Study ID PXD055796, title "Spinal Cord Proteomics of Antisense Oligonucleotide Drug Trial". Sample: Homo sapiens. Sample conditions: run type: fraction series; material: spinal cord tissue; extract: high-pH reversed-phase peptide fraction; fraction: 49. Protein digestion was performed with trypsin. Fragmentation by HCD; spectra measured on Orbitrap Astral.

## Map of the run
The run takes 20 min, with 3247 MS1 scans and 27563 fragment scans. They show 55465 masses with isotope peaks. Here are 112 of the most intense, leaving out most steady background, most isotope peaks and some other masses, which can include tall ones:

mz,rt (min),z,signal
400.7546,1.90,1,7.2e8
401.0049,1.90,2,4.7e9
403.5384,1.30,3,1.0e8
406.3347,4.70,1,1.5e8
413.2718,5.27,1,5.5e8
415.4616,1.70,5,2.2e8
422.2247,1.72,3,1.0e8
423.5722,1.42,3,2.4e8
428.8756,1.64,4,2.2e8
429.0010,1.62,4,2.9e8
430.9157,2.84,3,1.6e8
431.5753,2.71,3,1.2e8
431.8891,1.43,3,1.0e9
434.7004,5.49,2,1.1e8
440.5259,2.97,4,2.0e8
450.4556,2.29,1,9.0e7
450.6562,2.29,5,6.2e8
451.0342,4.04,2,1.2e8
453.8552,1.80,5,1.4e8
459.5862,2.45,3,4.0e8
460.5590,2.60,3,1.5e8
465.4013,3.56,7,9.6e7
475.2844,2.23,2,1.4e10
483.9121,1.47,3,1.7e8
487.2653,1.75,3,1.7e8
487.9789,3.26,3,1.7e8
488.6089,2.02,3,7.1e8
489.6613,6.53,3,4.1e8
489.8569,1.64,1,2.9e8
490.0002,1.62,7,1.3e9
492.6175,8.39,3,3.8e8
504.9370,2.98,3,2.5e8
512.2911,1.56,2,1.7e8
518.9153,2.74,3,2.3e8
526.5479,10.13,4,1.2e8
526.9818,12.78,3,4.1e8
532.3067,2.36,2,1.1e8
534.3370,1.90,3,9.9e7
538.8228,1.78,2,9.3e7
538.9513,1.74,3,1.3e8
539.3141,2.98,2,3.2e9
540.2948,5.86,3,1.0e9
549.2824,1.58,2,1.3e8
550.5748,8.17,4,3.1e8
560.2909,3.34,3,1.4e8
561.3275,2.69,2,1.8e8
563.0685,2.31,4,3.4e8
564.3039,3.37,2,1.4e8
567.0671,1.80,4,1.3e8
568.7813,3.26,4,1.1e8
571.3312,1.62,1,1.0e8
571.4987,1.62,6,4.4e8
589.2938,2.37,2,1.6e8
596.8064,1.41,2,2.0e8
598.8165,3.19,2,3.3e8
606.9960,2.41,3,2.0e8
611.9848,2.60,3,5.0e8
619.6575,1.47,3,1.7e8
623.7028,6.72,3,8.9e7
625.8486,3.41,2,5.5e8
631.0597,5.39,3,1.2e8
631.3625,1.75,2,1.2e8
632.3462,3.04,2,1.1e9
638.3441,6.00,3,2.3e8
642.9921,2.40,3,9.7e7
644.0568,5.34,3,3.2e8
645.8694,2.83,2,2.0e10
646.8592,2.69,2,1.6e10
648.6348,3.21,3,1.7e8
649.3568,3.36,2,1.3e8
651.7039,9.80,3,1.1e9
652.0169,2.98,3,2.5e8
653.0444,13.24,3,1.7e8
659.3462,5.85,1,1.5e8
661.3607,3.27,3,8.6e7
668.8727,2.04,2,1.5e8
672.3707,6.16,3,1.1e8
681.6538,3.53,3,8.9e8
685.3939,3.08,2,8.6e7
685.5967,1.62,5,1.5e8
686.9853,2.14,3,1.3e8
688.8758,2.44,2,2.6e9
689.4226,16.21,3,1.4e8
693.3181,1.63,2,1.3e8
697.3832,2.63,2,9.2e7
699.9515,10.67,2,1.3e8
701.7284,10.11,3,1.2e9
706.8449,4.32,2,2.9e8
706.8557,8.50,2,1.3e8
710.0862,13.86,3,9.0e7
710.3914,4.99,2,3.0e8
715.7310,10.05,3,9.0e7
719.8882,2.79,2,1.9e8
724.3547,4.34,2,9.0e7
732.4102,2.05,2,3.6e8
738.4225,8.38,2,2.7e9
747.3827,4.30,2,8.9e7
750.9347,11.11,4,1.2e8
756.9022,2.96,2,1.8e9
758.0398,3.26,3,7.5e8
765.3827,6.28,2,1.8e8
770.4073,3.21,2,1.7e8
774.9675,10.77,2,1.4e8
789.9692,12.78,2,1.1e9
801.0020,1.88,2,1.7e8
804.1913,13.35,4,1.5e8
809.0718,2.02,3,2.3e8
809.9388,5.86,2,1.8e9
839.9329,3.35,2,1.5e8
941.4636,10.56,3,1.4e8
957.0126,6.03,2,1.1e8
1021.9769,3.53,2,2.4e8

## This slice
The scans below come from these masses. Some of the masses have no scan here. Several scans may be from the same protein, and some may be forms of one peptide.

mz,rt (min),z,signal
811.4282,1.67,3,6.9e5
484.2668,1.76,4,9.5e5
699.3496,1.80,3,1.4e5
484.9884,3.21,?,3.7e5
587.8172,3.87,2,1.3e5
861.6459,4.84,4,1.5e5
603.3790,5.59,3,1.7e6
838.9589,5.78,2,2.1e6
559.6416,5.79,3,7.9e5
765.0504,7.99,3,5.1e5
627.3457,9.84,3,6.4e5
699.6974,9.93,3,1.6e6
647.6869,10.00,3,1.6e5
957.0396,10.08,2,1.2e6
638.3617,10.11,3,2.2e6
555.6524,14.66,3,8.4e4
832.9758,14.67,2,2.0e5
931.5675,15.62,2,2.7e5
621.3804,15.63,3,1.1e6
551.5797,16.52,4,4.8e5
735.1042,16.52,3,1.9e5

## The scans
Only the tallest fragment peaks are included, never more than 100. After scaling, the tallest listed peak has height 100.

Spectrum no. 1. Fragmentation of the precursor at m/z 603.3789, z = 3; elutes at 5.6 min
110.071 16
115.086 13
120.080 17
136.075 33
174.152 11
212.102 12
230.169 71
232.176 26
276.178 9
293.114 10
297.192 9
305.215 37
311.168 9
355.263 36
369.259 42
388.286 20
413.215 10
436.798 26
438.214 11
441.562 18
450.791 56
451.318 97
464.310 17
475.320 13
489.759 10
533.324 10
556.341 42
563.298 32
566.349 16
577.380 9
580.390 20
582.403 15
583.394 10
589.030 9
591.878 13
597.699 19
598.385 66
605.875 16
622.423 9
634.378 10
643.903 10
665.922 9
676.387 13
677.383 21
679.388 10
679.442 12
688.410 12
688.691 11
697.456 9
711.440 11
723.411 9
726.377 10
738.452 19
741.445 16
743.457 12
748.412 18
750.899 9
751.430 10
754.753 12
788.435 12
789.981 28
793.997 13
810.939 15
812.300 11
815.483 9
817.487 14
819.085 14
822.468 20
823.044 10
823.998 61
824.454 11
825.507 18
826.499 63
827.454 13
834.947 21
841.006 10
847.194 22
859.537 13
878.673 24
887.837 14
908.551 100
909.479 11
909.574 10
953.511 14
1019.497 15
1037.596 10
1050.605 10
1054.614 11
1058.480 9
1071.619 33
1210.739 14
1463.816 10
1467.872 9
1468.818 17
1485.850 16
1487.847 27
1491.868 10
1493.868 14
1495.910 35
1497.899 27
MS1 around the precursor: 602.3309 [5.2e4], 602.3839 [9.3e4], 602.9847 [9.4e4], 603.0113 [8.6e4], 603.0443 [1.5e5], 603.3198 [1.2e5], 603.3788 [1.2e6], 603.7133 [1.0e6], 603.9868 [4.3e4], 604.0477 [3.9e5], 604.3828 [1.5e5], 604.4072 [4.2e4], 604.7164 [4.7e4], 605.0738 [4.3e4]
Candidate: [TMTpro]-K[TMTpro]YPNVFK[TMTpro]
Probability correct: 95%
Alternative assignments: -
Assignments:
mz,ion
120.080,Imm-F
136.075,Imm-Y
305.215,whole tag
311.168,int PNV
369.259,b1^2+
450.791,b2^2+
451.318,y1
556.341,b4^2+
597.699,p-NH3^3+
598.385,y2
605.875,b5^2+
679.442,y3-H2O
697.456,y3
908.551,y5
1071.619,y6
1210.739,b5

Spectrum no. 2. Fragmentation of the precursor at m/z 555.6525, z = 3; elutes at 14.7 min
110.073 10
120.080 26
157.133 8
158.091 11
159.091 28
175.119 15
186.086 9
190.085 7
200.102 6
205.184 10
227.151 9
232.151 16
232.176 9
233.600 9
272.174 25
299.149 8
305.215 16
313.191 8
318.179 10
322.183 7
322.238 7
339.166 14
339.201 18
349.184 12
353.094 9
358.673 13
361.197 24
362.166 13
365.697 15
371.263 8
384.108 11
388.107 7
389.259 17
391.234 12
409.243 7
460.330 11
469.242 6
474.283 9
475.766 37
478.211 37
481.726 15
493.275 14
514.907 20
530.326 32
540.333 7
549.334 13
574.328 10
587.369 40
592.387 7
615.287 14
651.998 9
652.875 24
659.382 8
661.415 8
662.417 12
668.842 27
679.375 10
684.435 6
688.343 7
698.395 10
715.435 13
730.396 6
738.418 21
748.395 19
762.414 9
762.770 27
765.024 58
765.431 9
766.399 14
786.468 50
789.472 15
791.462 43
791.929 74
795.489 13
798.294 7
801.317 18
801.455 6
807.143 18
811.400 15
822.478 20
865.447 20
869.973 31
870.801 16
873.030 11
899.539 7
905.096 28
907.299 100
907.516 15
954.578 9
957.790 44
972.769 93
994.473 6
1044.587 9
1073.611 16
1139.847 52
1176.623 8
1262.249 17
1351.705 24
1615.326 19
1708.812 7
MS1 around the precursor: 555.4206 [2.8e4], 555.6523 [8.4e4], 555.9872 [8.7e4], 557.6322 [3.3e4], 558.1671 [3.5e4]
Candidate: [TMTpro]-WTSSIAQLLWR
Probability correct: 99%
Alternative assignments: -
Assignments:
mz,ion
158.091,y1-NH3
159.091,Imm-W
175.119,y1
305.215,whole tag
361.197,y2
474.283,y3
574.328,b2-H2O
587.369,y4
679.375,b3
698.395,y5-NH3
715.435,y5
748.395,b4-H2O
766.399,b4
786.468,y6
899.539,y7
1073.611,y9

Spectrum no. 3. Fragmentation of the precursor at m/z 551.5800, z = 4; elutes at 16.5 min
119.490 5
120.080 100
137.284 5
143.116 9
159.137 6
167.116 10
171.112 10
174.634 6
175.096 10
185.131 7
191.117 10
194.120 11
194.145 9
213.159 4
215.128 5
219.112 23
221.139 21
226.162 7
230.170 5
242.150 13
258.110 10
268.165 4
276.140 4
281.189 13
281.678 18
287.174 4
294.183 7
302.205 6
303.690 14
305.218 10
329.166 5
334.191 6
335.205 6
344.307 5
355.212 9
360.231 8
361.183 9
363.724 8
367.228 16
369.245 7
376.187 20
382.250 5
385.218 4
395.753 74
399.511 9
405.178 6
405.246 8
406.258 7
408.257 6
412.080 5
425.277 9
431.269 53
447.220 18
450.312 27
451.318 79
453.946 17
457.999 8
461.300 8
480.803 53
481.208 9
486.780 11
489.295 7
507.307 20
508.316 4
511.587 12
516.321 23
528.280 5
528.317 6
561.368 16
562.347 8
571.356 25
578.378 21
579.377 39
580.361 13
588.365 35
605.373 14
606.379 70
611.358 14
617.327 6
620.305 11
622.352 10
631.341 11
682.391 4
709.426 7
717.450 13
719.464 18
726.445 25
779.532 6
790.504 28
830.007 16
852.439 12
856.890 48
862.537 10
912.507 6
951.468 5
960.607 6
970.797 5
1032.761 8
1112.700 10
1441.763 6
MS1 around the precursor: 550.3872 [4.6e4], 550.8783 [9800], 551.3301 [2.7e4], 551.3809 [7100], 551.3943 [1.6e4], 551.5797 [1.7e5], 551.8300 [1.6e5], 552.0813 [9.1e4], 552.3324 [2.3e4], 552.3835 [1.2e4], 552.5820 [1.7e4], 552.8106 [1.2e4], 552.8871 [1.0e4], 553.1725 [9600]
Candidate: [TMTpro]-TTVLAAVAFLDAFQK[TMTpro]
Probability correct: 99%
Alternative assignments: -
Assignments:
mz,ion
120.080,Imm-F
226.162,y1^2+
242.150,int AAV
281.678,y2-NH3^2+
355.212,y3-NH3^2+
363.724,y3^2+
376.187,int FLD
406.258,b1
447.220,int AFLD
451.318,y1
489.295,b2-H2O
507.307,b2
561.368,y2-H2O
562.347,y2-NH3
578.378,a3
579.377,y2
588.365,b3-H2O
606.379,b3
622.352,y8^2+
709.426,y3-NH3
719.464,b4
726.445,y3
790.504,b5
912.507,y5
960.607,b7

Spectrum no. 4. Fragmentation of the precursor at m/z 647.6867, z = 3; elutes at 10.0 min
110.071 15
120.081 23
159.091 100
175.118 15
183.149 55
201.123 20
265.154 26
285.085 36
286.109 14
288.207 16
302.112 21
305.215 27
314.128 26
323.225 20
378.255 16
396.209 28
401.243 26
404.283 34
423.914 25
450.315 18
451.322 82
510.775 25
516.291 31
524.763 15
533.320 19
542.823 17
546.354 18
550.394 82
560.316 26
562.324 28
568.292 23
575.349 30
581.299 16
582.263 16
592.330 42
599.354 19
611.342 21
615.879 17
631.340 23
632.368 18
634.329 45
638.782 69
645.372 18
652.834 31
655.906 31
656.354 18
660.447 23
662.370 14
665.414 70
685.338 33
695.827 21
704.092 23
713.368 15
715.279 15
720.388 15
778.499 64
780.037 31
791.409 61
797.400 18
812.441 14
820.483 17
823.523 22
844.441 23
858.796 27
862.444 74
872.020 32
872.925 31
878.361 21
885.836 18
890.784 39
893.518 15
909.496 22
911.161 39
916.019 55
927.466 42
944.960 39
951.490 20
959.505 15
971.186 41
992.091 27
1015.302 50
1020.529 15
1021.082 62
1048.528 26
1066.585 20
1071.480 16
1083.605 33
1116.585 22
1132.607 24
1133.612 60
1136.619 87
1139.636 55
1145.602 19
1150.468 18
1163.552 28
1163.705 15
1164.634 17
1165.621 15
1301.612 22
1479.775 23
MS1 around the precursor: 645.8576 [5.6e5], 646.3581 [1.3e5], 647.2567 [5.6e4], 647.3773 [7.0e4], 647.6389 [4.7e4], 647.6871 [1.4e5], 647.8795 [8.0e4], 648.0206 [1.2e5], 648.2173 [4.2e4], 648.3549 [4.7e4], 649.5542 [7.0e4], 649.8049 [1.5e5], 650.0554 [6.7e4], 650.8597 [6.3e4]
Candidate: [TMTpro]-VEEEAWDLDVK[TMTpro]
Probability correct: 99%
Alternative assignments: -
Assignments:
mz,ion
159.091,Imm-W
305.215,whole tag
404.283,b1
451.322,y1
533.320,b2
550.394,y2
631.340,y8-H2O^2+
662.370,b3
665.414,y3
778.499,y4
791.409,b4
844.441,b5-H2O
862.444,b5
893.518,y5
1020.529,a6
1048.528,b6
1133.612,y7-NH3
1163.552,b7

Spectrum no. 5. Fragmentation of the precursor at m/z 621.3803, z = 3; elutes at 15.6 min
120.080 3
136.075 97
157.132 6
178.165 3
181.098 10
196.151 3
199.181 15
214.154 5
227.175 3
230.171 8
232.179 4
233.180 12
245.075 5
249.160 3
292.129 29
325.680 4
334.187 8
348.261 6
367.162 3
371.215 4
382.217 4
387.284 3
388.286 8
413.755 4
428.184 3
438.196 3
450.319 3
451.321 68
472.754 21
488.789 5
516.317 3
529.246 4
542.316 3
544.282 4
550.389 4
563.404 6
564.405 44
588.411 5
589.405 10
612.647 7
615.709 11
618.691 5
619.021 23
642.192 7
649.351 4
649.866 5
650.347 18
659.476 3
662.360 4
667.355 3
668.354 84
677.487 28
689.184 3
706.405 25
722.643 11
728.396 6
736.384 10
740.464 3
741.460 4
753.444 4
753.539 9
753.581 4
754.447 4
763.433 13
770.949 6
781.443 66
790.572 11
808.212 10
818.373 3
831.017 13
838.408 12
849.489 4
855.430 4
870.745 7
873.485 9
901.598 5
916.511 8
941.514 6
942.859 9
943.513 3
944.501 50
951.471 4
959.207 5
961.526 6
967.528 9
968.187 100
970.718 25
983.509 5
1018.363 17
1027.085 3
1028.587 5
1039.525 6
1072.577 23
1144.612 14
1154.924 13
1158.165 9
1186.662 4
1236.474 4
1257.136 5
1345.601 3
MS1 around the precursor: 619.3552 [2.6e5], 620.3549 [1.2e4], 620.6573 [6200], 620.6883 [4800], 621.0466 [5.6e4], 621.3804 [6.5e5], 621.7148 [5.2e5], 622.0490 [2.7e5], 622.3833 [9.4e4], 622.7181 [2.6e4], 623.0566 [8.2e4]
Candidate: [TMTpro]-FDTIYQILLK[TMTpro]
Probability correct: 99%
Alternative assignments: -
Assignments:
mz,ion
120.080,Imm-F
136.075,Imm-Y
199.181,int IL-CO
227.175,int IL
292.129,int YQ
451.321,y1
564.405,y2
615.709,p-NH3^3+
650.347,b3-H2O
659.476,y3-H2O
668.354,b3
677.487,y3
753.444,a4
763.433,b4-H2O
781.443,b4
790.572,y4
901.598,y5-NH3
916.511,a5
944.501,b5

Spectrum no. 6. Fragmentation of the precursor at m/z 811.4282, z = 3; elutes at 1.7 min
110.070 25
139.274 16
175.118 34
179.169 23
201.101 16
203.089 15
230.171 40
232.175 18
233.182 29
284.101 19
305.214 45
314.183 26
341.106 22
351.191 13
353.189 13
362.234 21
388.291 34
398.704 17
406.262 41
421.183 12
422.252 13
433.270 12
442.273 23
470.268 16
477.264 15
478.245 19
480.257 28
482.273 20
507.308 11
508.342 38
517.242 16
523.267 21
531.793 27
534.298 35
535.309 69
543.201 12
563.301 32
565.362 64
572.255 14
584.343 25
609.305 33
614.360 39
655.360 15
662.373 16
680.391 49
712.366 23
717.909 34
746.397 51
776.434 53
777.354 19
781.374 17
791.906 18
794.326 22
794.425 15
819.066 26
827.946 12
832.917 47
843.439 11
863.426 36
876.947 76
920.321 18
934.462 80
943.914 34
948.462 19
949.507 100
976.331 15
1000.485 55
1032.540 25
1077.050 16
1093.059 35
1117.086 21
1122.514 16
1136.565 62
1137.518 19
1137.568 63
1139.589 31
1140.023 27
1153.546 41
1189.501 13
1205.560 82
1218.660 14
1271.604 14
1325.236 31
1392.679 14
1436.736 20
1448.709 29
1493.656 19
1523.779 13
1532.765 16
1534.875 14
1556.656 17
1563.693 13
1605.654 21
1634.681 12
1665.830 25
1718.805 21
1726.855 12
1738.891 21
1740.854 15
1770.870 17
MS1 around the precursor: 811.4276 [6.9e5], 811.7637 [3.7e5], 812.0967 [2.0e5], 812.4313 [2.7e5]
Candidate: [TMTpro]-TEPNSQEDK[TMTpro]N[Deamidated]DGGK[TMTpro]
Probability correct: 99%
Alternative assignments: -
Assignments:
mz,ion
305.214,whole tag
406.262,b1
507.308,a2
508.342,y2
535.309,b2
565.362,y3
614.360,y6^2+
662.373,y4-H2O
680.391,y4
746.397,b4
791.906,y9-NH3^2+
876.947,b10^2+
934.462,b11^2+
1205.560,b8

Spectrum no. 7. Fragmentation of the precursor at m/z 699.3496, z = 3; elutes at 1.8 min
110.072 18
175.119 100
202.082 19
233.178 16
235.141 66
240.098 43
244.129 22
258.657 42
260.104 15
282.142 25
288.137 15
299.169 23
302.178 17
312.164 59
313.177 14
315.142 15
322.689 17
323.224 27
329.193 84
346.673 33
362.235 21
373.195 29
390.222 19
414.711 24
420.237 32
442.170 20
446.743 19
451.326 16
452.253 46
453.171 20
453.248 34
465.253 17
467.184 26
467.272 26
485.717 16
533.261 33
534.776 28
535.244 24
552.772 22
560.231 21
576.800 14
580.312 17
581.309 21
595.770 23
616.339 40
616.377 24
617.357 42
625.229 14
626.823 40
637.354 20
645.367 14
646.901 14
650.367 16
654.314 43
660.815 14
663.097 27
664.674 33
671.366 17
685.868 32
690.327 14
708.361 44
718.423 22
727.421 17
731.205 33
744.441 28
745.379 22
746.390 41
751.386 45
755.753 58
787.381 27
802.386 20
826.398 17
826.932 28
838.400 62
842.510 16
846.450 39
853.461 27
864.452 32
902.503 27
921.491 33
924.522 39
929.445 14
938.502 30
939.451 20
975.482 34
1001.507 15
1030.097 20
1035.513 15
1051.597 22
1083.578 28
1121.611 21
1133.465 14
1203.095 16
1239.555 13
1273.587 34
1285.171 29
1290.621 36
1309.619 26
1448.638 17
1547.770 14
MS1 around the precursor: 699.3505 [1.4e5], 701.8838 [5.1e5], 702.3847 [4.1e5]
Candidate: [TMTpro]-M[Oxidation]QQVGGNSQTESSLPGR
Probability correct: 99%
Alternative assignments: -
Assignments:
mz,ion
175.119,y1
312.164,y3-NH3
329.193,y3
373.195,y7^2+
414.711,y8-H2O^2+
452.253,b1
580.312,b2
616.339,y6
708.361,b3
745.379,y7
846.450,b5-H2O
864.452,b5
921.491,b6
1035.513,b7

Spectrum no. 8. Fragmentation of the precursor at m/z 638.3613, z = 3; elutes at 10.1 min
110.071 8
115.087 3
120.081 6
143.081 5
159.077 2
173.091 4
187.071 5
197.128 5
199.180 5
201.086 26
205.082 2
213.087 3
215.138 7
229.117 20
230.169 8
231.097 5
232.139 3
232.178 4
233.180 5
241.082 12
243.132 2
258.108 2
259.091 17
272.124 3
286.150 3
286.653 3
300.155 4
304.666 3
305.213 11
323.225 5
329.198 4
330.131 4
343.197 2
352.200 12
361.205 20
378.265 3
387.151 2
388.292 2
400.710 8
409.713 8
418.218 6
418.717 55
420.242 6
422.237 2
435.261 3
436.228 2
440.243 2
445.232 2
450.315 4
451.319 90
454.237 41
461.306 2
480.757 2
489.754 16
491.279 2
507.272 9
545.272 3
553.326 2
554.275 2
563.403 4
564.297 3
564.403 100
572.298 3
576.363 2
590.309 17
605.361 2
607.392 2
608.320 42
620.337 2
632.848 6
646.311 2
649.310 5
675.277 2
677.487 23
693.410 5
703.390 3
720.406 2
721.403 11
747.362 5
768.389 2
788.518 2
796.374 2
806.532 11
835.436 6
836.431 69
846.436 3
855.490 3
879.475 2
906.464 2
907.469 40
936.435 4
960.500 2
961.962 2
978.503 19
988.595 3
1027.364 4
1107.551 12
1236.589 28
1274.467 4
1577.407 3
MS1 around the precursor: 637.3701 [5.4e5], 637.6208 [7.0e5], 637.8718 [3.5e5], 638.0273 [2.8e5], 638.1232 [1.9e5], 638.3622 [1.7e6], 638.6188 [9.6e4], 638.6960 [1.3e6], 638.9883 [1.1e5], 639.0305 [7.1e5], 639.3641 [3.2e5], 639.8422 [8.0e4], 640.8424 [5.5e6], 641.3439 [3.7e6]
Candidate: [TMTpro]-DSTLDAAEEIIK[TMTpro]
Probability correct: 99%
Alternative assignments: -
Assignments:
mz,ion
115.087,int AA-CO
143.081,int AA
159.077,int DA-CO
173.091,int AE-CO
187.071,int DA
197.128,int TL-H2O
201.086,int AE
215.138,int TL
229.117,int LD
231.097,int EE-CO
241.082,int EE-H2O
243.132,int EI
258.108,int DAA
259.091,int EE
272.124,int AAE
300.155,int LDA
305.213,whole tag
330.131,int AEE
387.151,int DAAE
420.242,b1
451.319,y1
507.272,b2
564.403,y2
590.309,b3-H2O
608.320,b3
677.487,y3
693.410,a4
703.390,b4-H2O
721.403,b4
788.518,y4-H2O
806.532,y4
836.431,b5
879.475,a6
907.469,b6
960.500,b7-H2O
978.503,b7
988.595,y6-H2O
1107.551,b8
1236.589,b9

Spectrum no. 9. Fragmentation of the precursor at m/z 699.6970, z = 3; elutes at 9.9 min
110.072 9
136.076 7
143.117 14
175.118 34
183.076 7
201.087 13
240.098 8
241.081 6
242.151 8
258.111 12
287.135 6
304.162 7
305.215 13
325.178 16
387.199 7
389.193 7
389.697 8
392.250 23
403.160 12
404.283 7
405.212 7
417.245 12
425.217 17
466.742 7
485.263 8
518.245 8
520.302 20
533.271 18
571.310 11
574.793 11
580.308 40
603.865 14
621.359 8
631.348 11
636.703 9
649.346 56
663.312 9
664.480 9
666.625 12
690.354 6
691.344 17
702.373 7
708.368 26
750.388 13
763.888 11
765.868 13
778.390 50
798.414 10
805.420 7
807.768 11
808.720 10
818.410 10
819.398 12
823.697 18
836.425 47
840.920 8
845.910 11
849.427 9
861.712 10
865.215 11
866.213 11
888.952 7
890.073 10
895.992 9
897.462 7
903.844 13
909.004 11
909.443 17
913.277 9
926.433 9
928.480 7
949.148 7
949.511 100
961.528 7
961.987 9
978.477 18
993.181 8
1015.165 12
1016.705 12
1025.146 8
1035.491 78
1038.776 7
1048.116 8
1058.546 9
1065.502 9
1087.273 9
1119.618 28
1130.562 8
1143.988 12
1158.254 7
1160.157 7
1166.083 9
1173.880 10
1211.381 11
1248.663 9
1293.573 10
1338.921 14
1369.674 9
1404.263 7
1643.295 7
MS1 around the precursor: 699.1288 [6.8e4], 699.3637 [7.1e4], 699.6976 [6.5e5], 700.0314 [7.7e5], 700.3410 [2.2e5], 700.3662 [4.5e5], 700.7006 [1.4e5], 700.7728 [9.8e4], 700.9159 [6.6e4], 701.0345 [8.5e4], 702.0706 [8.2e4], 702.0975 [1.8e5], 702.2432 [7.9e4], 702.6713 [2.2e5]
Candidate: [TMTpro]-SQEEAEGILQQYIER
Probability correct: 99%
Alternative assignments: -
Assignments:
mz,ion
136.076,Imm-Y
175.118,y1
183.076,int EA-H2O
201.087,int EA
240.098,int QE-H2O
242.151,int LQ
258.111,int QE
287.135,y2-NH3
304.162,y2
305.215,whole tag
392.250,b1
405.212,int QYI
417.245,y3
466.742,y7-NH3^2+
520.302,b2
533.271,int LQQY
580.308,y4
621.359,a3
649.346,b3
690.354,y5-H2O
691.344,y5-NH3
708.368,y5
778.390,b4
818.410,y6-H2O
819.398,y6-NH3
836.425,y6
849.427,b5
949.511,y7
978.477,b6
1035.491,b7
1119.618,y9
1130.562,b8-H2O
1248.663,y10

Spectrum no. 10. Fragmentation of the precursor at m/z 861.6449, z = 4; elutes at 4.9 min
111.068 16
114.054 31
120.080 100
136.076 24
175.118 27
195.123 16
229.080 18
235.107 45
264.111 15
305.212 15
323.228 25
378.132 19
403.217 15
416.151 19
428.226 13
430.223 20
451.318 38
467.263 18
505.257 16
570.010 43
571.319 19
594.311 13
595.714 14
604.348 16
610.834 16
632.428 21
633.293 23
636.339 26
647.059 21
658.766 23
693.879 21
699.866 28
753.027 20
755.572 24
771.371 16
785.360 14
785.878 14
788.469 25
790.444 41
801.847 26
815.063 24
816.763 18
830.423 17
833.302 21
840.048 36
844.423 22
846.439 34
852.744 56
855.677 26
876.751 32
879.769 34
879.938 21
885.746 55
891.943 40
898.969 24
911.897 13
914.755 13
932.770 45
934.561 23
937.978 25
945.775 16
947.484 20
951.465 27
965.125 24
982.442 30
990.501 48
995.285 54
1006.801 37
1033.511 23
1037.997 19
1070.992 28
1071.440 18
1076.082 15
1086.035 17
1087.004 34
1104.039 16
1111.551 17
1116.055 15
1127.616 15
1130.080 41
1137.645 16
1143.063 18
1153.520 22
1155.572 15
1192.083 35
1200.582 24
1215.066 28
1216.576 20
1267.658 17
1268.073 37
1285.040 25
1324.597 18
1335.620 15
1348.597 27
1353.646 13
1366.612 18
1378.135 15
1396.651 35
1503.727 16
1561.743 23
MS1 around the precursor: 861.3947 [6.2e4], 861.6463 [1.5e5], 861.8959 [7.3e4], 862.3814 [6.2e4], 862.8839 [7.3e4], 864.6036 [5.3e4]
Candidate: not identified

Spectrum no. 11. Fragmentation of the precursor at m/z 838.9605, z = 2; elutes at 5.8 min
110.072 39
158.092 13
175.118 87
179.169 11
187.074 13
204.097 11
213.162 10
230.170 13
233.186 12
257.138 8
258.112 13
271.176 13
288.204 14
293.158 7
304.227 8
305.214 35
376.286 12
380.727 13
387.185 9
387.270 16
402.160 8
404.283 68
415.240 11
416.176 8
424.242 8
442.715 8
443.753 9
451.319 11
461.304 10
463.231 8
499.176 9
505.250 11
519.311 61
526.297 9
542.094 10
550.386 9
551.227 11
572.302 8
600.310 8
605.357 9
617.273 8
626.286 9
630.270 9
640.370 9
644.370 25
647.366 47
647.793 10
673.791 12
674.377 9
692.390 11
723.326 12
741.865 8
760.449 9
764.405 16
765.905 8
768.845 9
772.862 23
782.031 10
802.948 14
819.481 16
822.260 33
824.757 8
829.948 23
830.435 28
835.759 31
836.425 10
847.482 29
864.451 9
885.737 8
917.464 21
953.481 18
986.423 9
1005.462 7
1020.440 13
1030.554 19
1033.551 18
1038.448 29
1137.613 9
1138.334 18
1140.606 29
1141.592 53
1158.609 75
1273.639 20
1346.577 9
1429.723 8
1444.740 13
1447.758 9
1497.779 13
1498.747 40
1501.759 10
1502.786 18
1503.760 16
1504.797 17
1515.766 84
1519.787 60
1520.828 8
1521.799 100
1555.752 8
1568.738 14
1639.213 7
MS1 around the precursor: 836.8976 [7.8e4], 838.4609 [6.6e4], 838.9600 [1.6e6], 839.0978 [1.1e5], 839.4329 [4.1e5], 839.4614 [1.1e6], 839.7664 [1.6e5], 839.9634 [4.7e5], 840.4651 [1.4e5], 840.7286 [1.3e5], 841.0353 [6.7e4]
Candidate: [TMTpro]-VDQLSGEQEVLR
Probability correct: 99%
Alternative assignments: -
Assignments:
mz,ion
158.092,y1-NH3
175.118,y1
271.176,y2-NH3
288.204,y2
305.214,whole tag
376.286,a1
387.185,int LSGE
387.270,y3
402.160,int SGEQ
404.283,b1
519.311,b2
644.370,y5
647.366,b3
760.449,b4
829.948,p-H2O^2+
830.435,y7
847.482,b5
917.464,y8
1030.554,y9
1033.551,b7
1140.606,y10-H2O
1141.592,y10-NH3
1158.609,y10
1273.639,y11
1502.786,b11

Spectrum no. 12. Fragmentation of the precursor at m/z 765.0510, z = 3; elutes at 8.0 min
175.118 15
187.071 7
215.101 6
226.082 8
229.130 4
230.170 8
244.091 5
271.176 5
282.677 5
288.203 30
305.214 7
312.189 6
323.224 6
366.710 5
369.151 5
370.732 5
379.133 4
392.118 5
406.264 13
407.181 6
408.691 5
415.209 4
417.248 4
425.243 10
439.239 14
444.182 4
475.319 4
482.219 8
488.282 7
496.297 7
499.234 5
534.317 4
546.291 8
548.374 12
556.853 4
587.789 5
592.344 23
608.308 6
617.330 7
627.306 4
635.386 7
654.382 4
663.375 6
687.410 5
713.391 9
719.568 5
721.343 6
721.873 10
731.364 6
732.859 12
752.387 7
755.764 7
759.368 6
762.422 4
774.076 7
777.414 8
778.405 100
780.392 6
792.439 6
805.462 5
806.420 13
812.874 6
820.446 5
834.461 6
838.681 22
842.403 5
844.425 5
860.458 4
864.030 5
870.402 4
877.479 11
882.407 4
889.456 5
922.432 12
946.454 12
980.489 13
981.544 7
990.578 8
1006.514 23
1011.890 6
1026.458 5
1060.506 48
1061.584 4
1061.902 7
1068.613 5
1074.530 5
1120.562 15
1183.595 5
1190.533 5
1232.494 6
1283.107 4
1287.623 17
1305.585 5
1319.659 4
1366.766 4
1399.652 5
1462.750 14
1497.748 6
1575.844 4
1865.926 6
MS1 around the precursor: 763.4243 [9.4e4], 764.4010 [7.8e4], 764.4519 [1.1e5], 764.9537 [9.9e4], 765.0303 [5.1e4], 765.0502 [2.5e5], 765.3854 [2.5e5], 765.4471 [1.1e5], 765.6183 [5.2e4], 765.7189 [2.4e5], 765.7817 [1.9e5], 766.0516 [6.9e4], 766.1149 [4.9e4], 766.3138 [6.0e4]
Candidate: [TMTpro]-TWADVENLNSQNEAELR
Probability correct: 99%
Alternative assignments: -
Assignments:
mz,ion
175.118,y1
187.071,int AD
215.101,int DV
226.082,int EN-H2O
244.091,int EN
271.176,y2-NH3
288.203,y2
305.214,whole tag
406.264,b1
417.248,y3
444.182,int NSQN
488.282,y4
592.344,b2
617.330,y5
635.386,a3
663.375,b3
731.364,y6
759.368,p-NH3^3+
778.405,b4
842.403,y7-NH3
877.479,b5
946.454,y8
1006.514,b6
1060.506,y9
1120.562,b7
1287.623,y11
1399.652,y12-NH3
1497.748,y13-H2O

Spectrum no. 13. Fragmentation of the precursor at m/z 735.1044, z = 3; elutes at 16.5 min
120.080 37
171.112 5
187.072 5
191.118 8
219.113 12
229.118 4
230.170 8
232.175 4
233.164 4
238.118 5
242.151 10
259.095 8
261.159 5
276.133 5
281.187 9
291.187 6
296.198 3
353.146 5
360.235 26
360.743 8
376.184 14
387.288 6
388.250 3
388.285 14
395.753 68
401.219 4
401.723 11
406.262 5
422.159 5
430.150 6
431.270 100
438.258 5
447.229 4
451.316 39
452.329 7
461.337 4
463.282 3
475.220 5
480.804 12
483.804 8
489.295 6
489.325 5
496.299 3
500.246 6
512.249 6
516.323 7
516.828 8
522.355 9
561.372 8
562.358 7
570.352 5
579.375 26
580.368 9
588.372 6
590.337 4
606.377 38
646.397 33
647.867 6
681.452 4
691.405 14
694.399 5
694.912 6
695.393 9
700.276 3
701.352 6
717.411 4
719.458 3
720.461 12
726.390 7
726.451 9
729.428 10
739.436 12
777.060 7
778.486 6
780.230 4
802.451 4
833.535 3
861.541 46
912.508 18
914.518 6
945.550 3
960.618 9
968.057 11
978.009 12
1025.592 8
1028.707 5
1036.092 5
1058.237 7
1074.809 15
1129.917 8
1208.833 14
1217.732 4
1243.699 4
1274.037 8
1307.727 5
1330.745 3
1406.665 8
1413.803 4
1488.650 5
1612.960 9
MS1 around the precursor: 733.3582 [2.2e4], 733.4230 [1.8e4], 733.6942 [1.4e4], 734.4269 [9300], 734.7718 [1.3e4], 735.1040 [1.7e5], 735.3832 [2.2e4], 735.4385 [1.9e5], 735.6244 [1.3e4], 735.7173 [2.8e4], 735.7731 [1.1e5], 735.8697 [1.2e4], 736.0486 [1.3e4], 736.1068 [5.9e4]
The same neutral mass as scan 3, in a different charge state and at about the same time. The peaks in common include scan 3's b1, b3, b4, b7, y1, y2, y3 and y5.
Candidate: [TMTpro]-TTVLAAVAFLDAFQK[TMTpro]
Probability correct: 99%
Alternative assignments: -
Assignments:
mz,ion
120.080,Imm-F
242.151,int AAV
376.184,int FLD
406.262,b1
451.316,y1
489.295,b2-H2O
562.358,y2-NH3
579.375,y2
588.372,b3-H2O
606.377,b3
719.458,b4
726.451,y3
729.428,p-NH3^3+
833.535,a6
861.541,b6
912.508,y5
960.618,b7
1025.592,y6
1243.699,y8
1413.803,y10

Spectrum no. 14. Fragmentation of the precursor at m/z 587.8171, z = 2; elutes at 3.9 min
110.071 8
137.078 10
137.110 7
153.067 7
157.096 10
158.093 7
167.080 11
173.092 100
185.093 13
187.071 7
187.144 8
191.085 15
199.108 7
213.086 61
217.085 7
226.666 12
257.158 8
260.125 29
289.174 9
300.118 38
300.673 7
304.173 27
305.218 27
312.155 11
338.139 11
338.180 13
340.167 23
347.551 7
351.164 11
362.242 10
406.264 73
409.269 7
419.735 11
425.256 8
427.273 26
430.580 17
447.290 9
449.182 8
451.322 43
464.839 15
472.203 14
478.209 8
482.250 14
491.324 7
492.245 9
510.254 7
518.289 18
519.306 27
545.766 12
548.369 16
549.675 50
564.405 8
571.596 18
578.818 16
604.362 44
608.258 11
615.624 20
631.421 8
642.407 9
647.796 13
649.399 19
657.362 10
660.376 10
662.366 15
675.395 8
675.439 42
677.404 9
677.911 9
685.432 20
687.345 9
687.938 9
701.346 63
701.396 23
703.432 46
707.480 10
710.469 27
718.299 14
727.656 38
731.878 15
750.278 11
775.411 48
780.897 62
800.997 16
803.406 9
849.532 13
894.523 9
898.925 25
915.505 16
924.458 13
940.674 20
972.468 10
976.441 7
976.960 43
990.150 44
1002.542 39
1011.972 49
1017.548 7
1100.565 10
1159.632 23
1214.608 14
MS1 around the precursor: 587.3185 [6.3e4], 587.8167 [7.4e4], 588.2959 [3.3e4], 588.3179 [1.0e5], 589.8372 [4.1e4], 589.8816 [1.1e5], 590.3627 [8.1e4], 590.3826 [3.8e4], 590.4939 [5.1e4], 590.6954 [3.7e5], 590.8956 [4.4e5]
Candidate: [TMTpro]-TPTVPDSPG
Probability correct: 95%
Alternative assignments: -
Assignments:
mz,ion
173.092,y2
260.125,y3
300.118,int PDS
312.155,int VPD
406.264,b1
472.203,y5
510.254,int PTVPD
578.818,p-H2O^2+
604.362,b3
675.439,a4
703.432,b4
915.505,b6
1002.542,b7

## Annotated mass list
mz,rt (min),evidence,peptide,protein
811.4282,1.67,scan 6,[TMTpro]-TEPNSQEDK[TMTpro]N[Deamidated]DGGK[TMTpro],LIMCH1
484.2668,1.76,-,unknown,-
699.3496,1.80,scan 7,[TMTpro]-M[Oxidation]QQVGGNSQTESSLPGR,MAPK8IP3
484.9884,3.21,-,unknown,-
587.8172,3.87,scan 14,[TMTpro]-TPTVPDSPG,MTSS2
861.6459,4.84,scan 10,unknown,-
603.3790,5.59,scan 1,[TMTpro]-K[TMTpro]YPNVFK[TMTpro],AHCYL1
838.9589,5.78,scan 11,[TMTpro]-VDQLSGEQEVLR,MAPK8IP3
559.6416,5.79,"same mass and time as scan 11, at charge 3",[TMTpro]-VDQLSGEQEVLR,MAPK8IP3
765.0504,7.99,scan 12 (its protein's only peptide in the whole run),[TMTpro]-TWADVENLNSQNEAELR,PDE4DIP (rests on one peptide)
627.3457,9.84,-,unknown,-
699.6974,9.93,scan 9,[TMTpro]-SQEEAEGILQQYIER,LIMCH1
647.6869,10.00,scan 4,[TMTpro]-VEEEAWDLDVK[TMTpro],ARHGEF40
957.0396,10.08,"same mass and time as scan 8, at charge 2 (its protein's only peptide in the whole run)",[TMTpro]-DSTLDAAEEIIK[TMTpro],KYAT3 (rests on one peptide)
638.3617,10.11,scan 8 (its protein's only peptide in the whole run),[TMTpro]-DSTLDAAEEIIK[TMTpro],KYAT3 (rests on one peptide)
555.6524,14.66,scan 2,[TMTpro]-WTSSIAQLLWR,ARHGEF40
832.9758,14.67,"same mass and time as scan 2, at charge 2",[TMTpro]-WTSSIAQLLWR,ARHGEF40
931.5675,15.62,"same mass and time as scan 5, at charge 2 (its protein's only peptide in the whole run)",[TMTpro]-FDTIYQILLK[TMTpro],TRIM25 (rests on one peptide)
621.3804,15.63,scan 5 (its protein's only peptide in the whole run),[TMTpro]-FDTIYQILLK[TMTpro],TRIM25 (rests on one peptide)
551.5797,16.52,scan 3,[TMTpro]-TTVLAAVAFLDAFQK[TMTpro],MTSS2
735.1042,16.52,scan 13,[TMTpro]-TTVLAAVAFLDAFQK[TMTpro],MTSS2

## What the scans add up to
- Scans 2 and 4: 2 peptides of Rho guanine nucleotide exchange factor 40 (ARHGEF40, Q8TER5). These scans cover residues 1363-1373 and 1448-1458 of its 1519 residues.
- Scans 3, 13 and 14: 2 peptides of Protein MTSS 2 (MTSS2, Q765P7). These scans cover residues 45-59 and 595-603 of its 747 residues.
- Scans 6 and 9: 2 peptides of LIM and calponin homology domains-containing protein 1 (LIMCH1, Q9UPQ0). These scans cover residues 435-449 and 633-646 of its 1083 residues.
- Scans 7 and 11: 2 peptides of C-Jun-amino-terminal kinase-interacting protein 3 (MAPK8IP3, Q9UPT6). These scans cover residues 184-200 and 448-459 of its 1336 residues.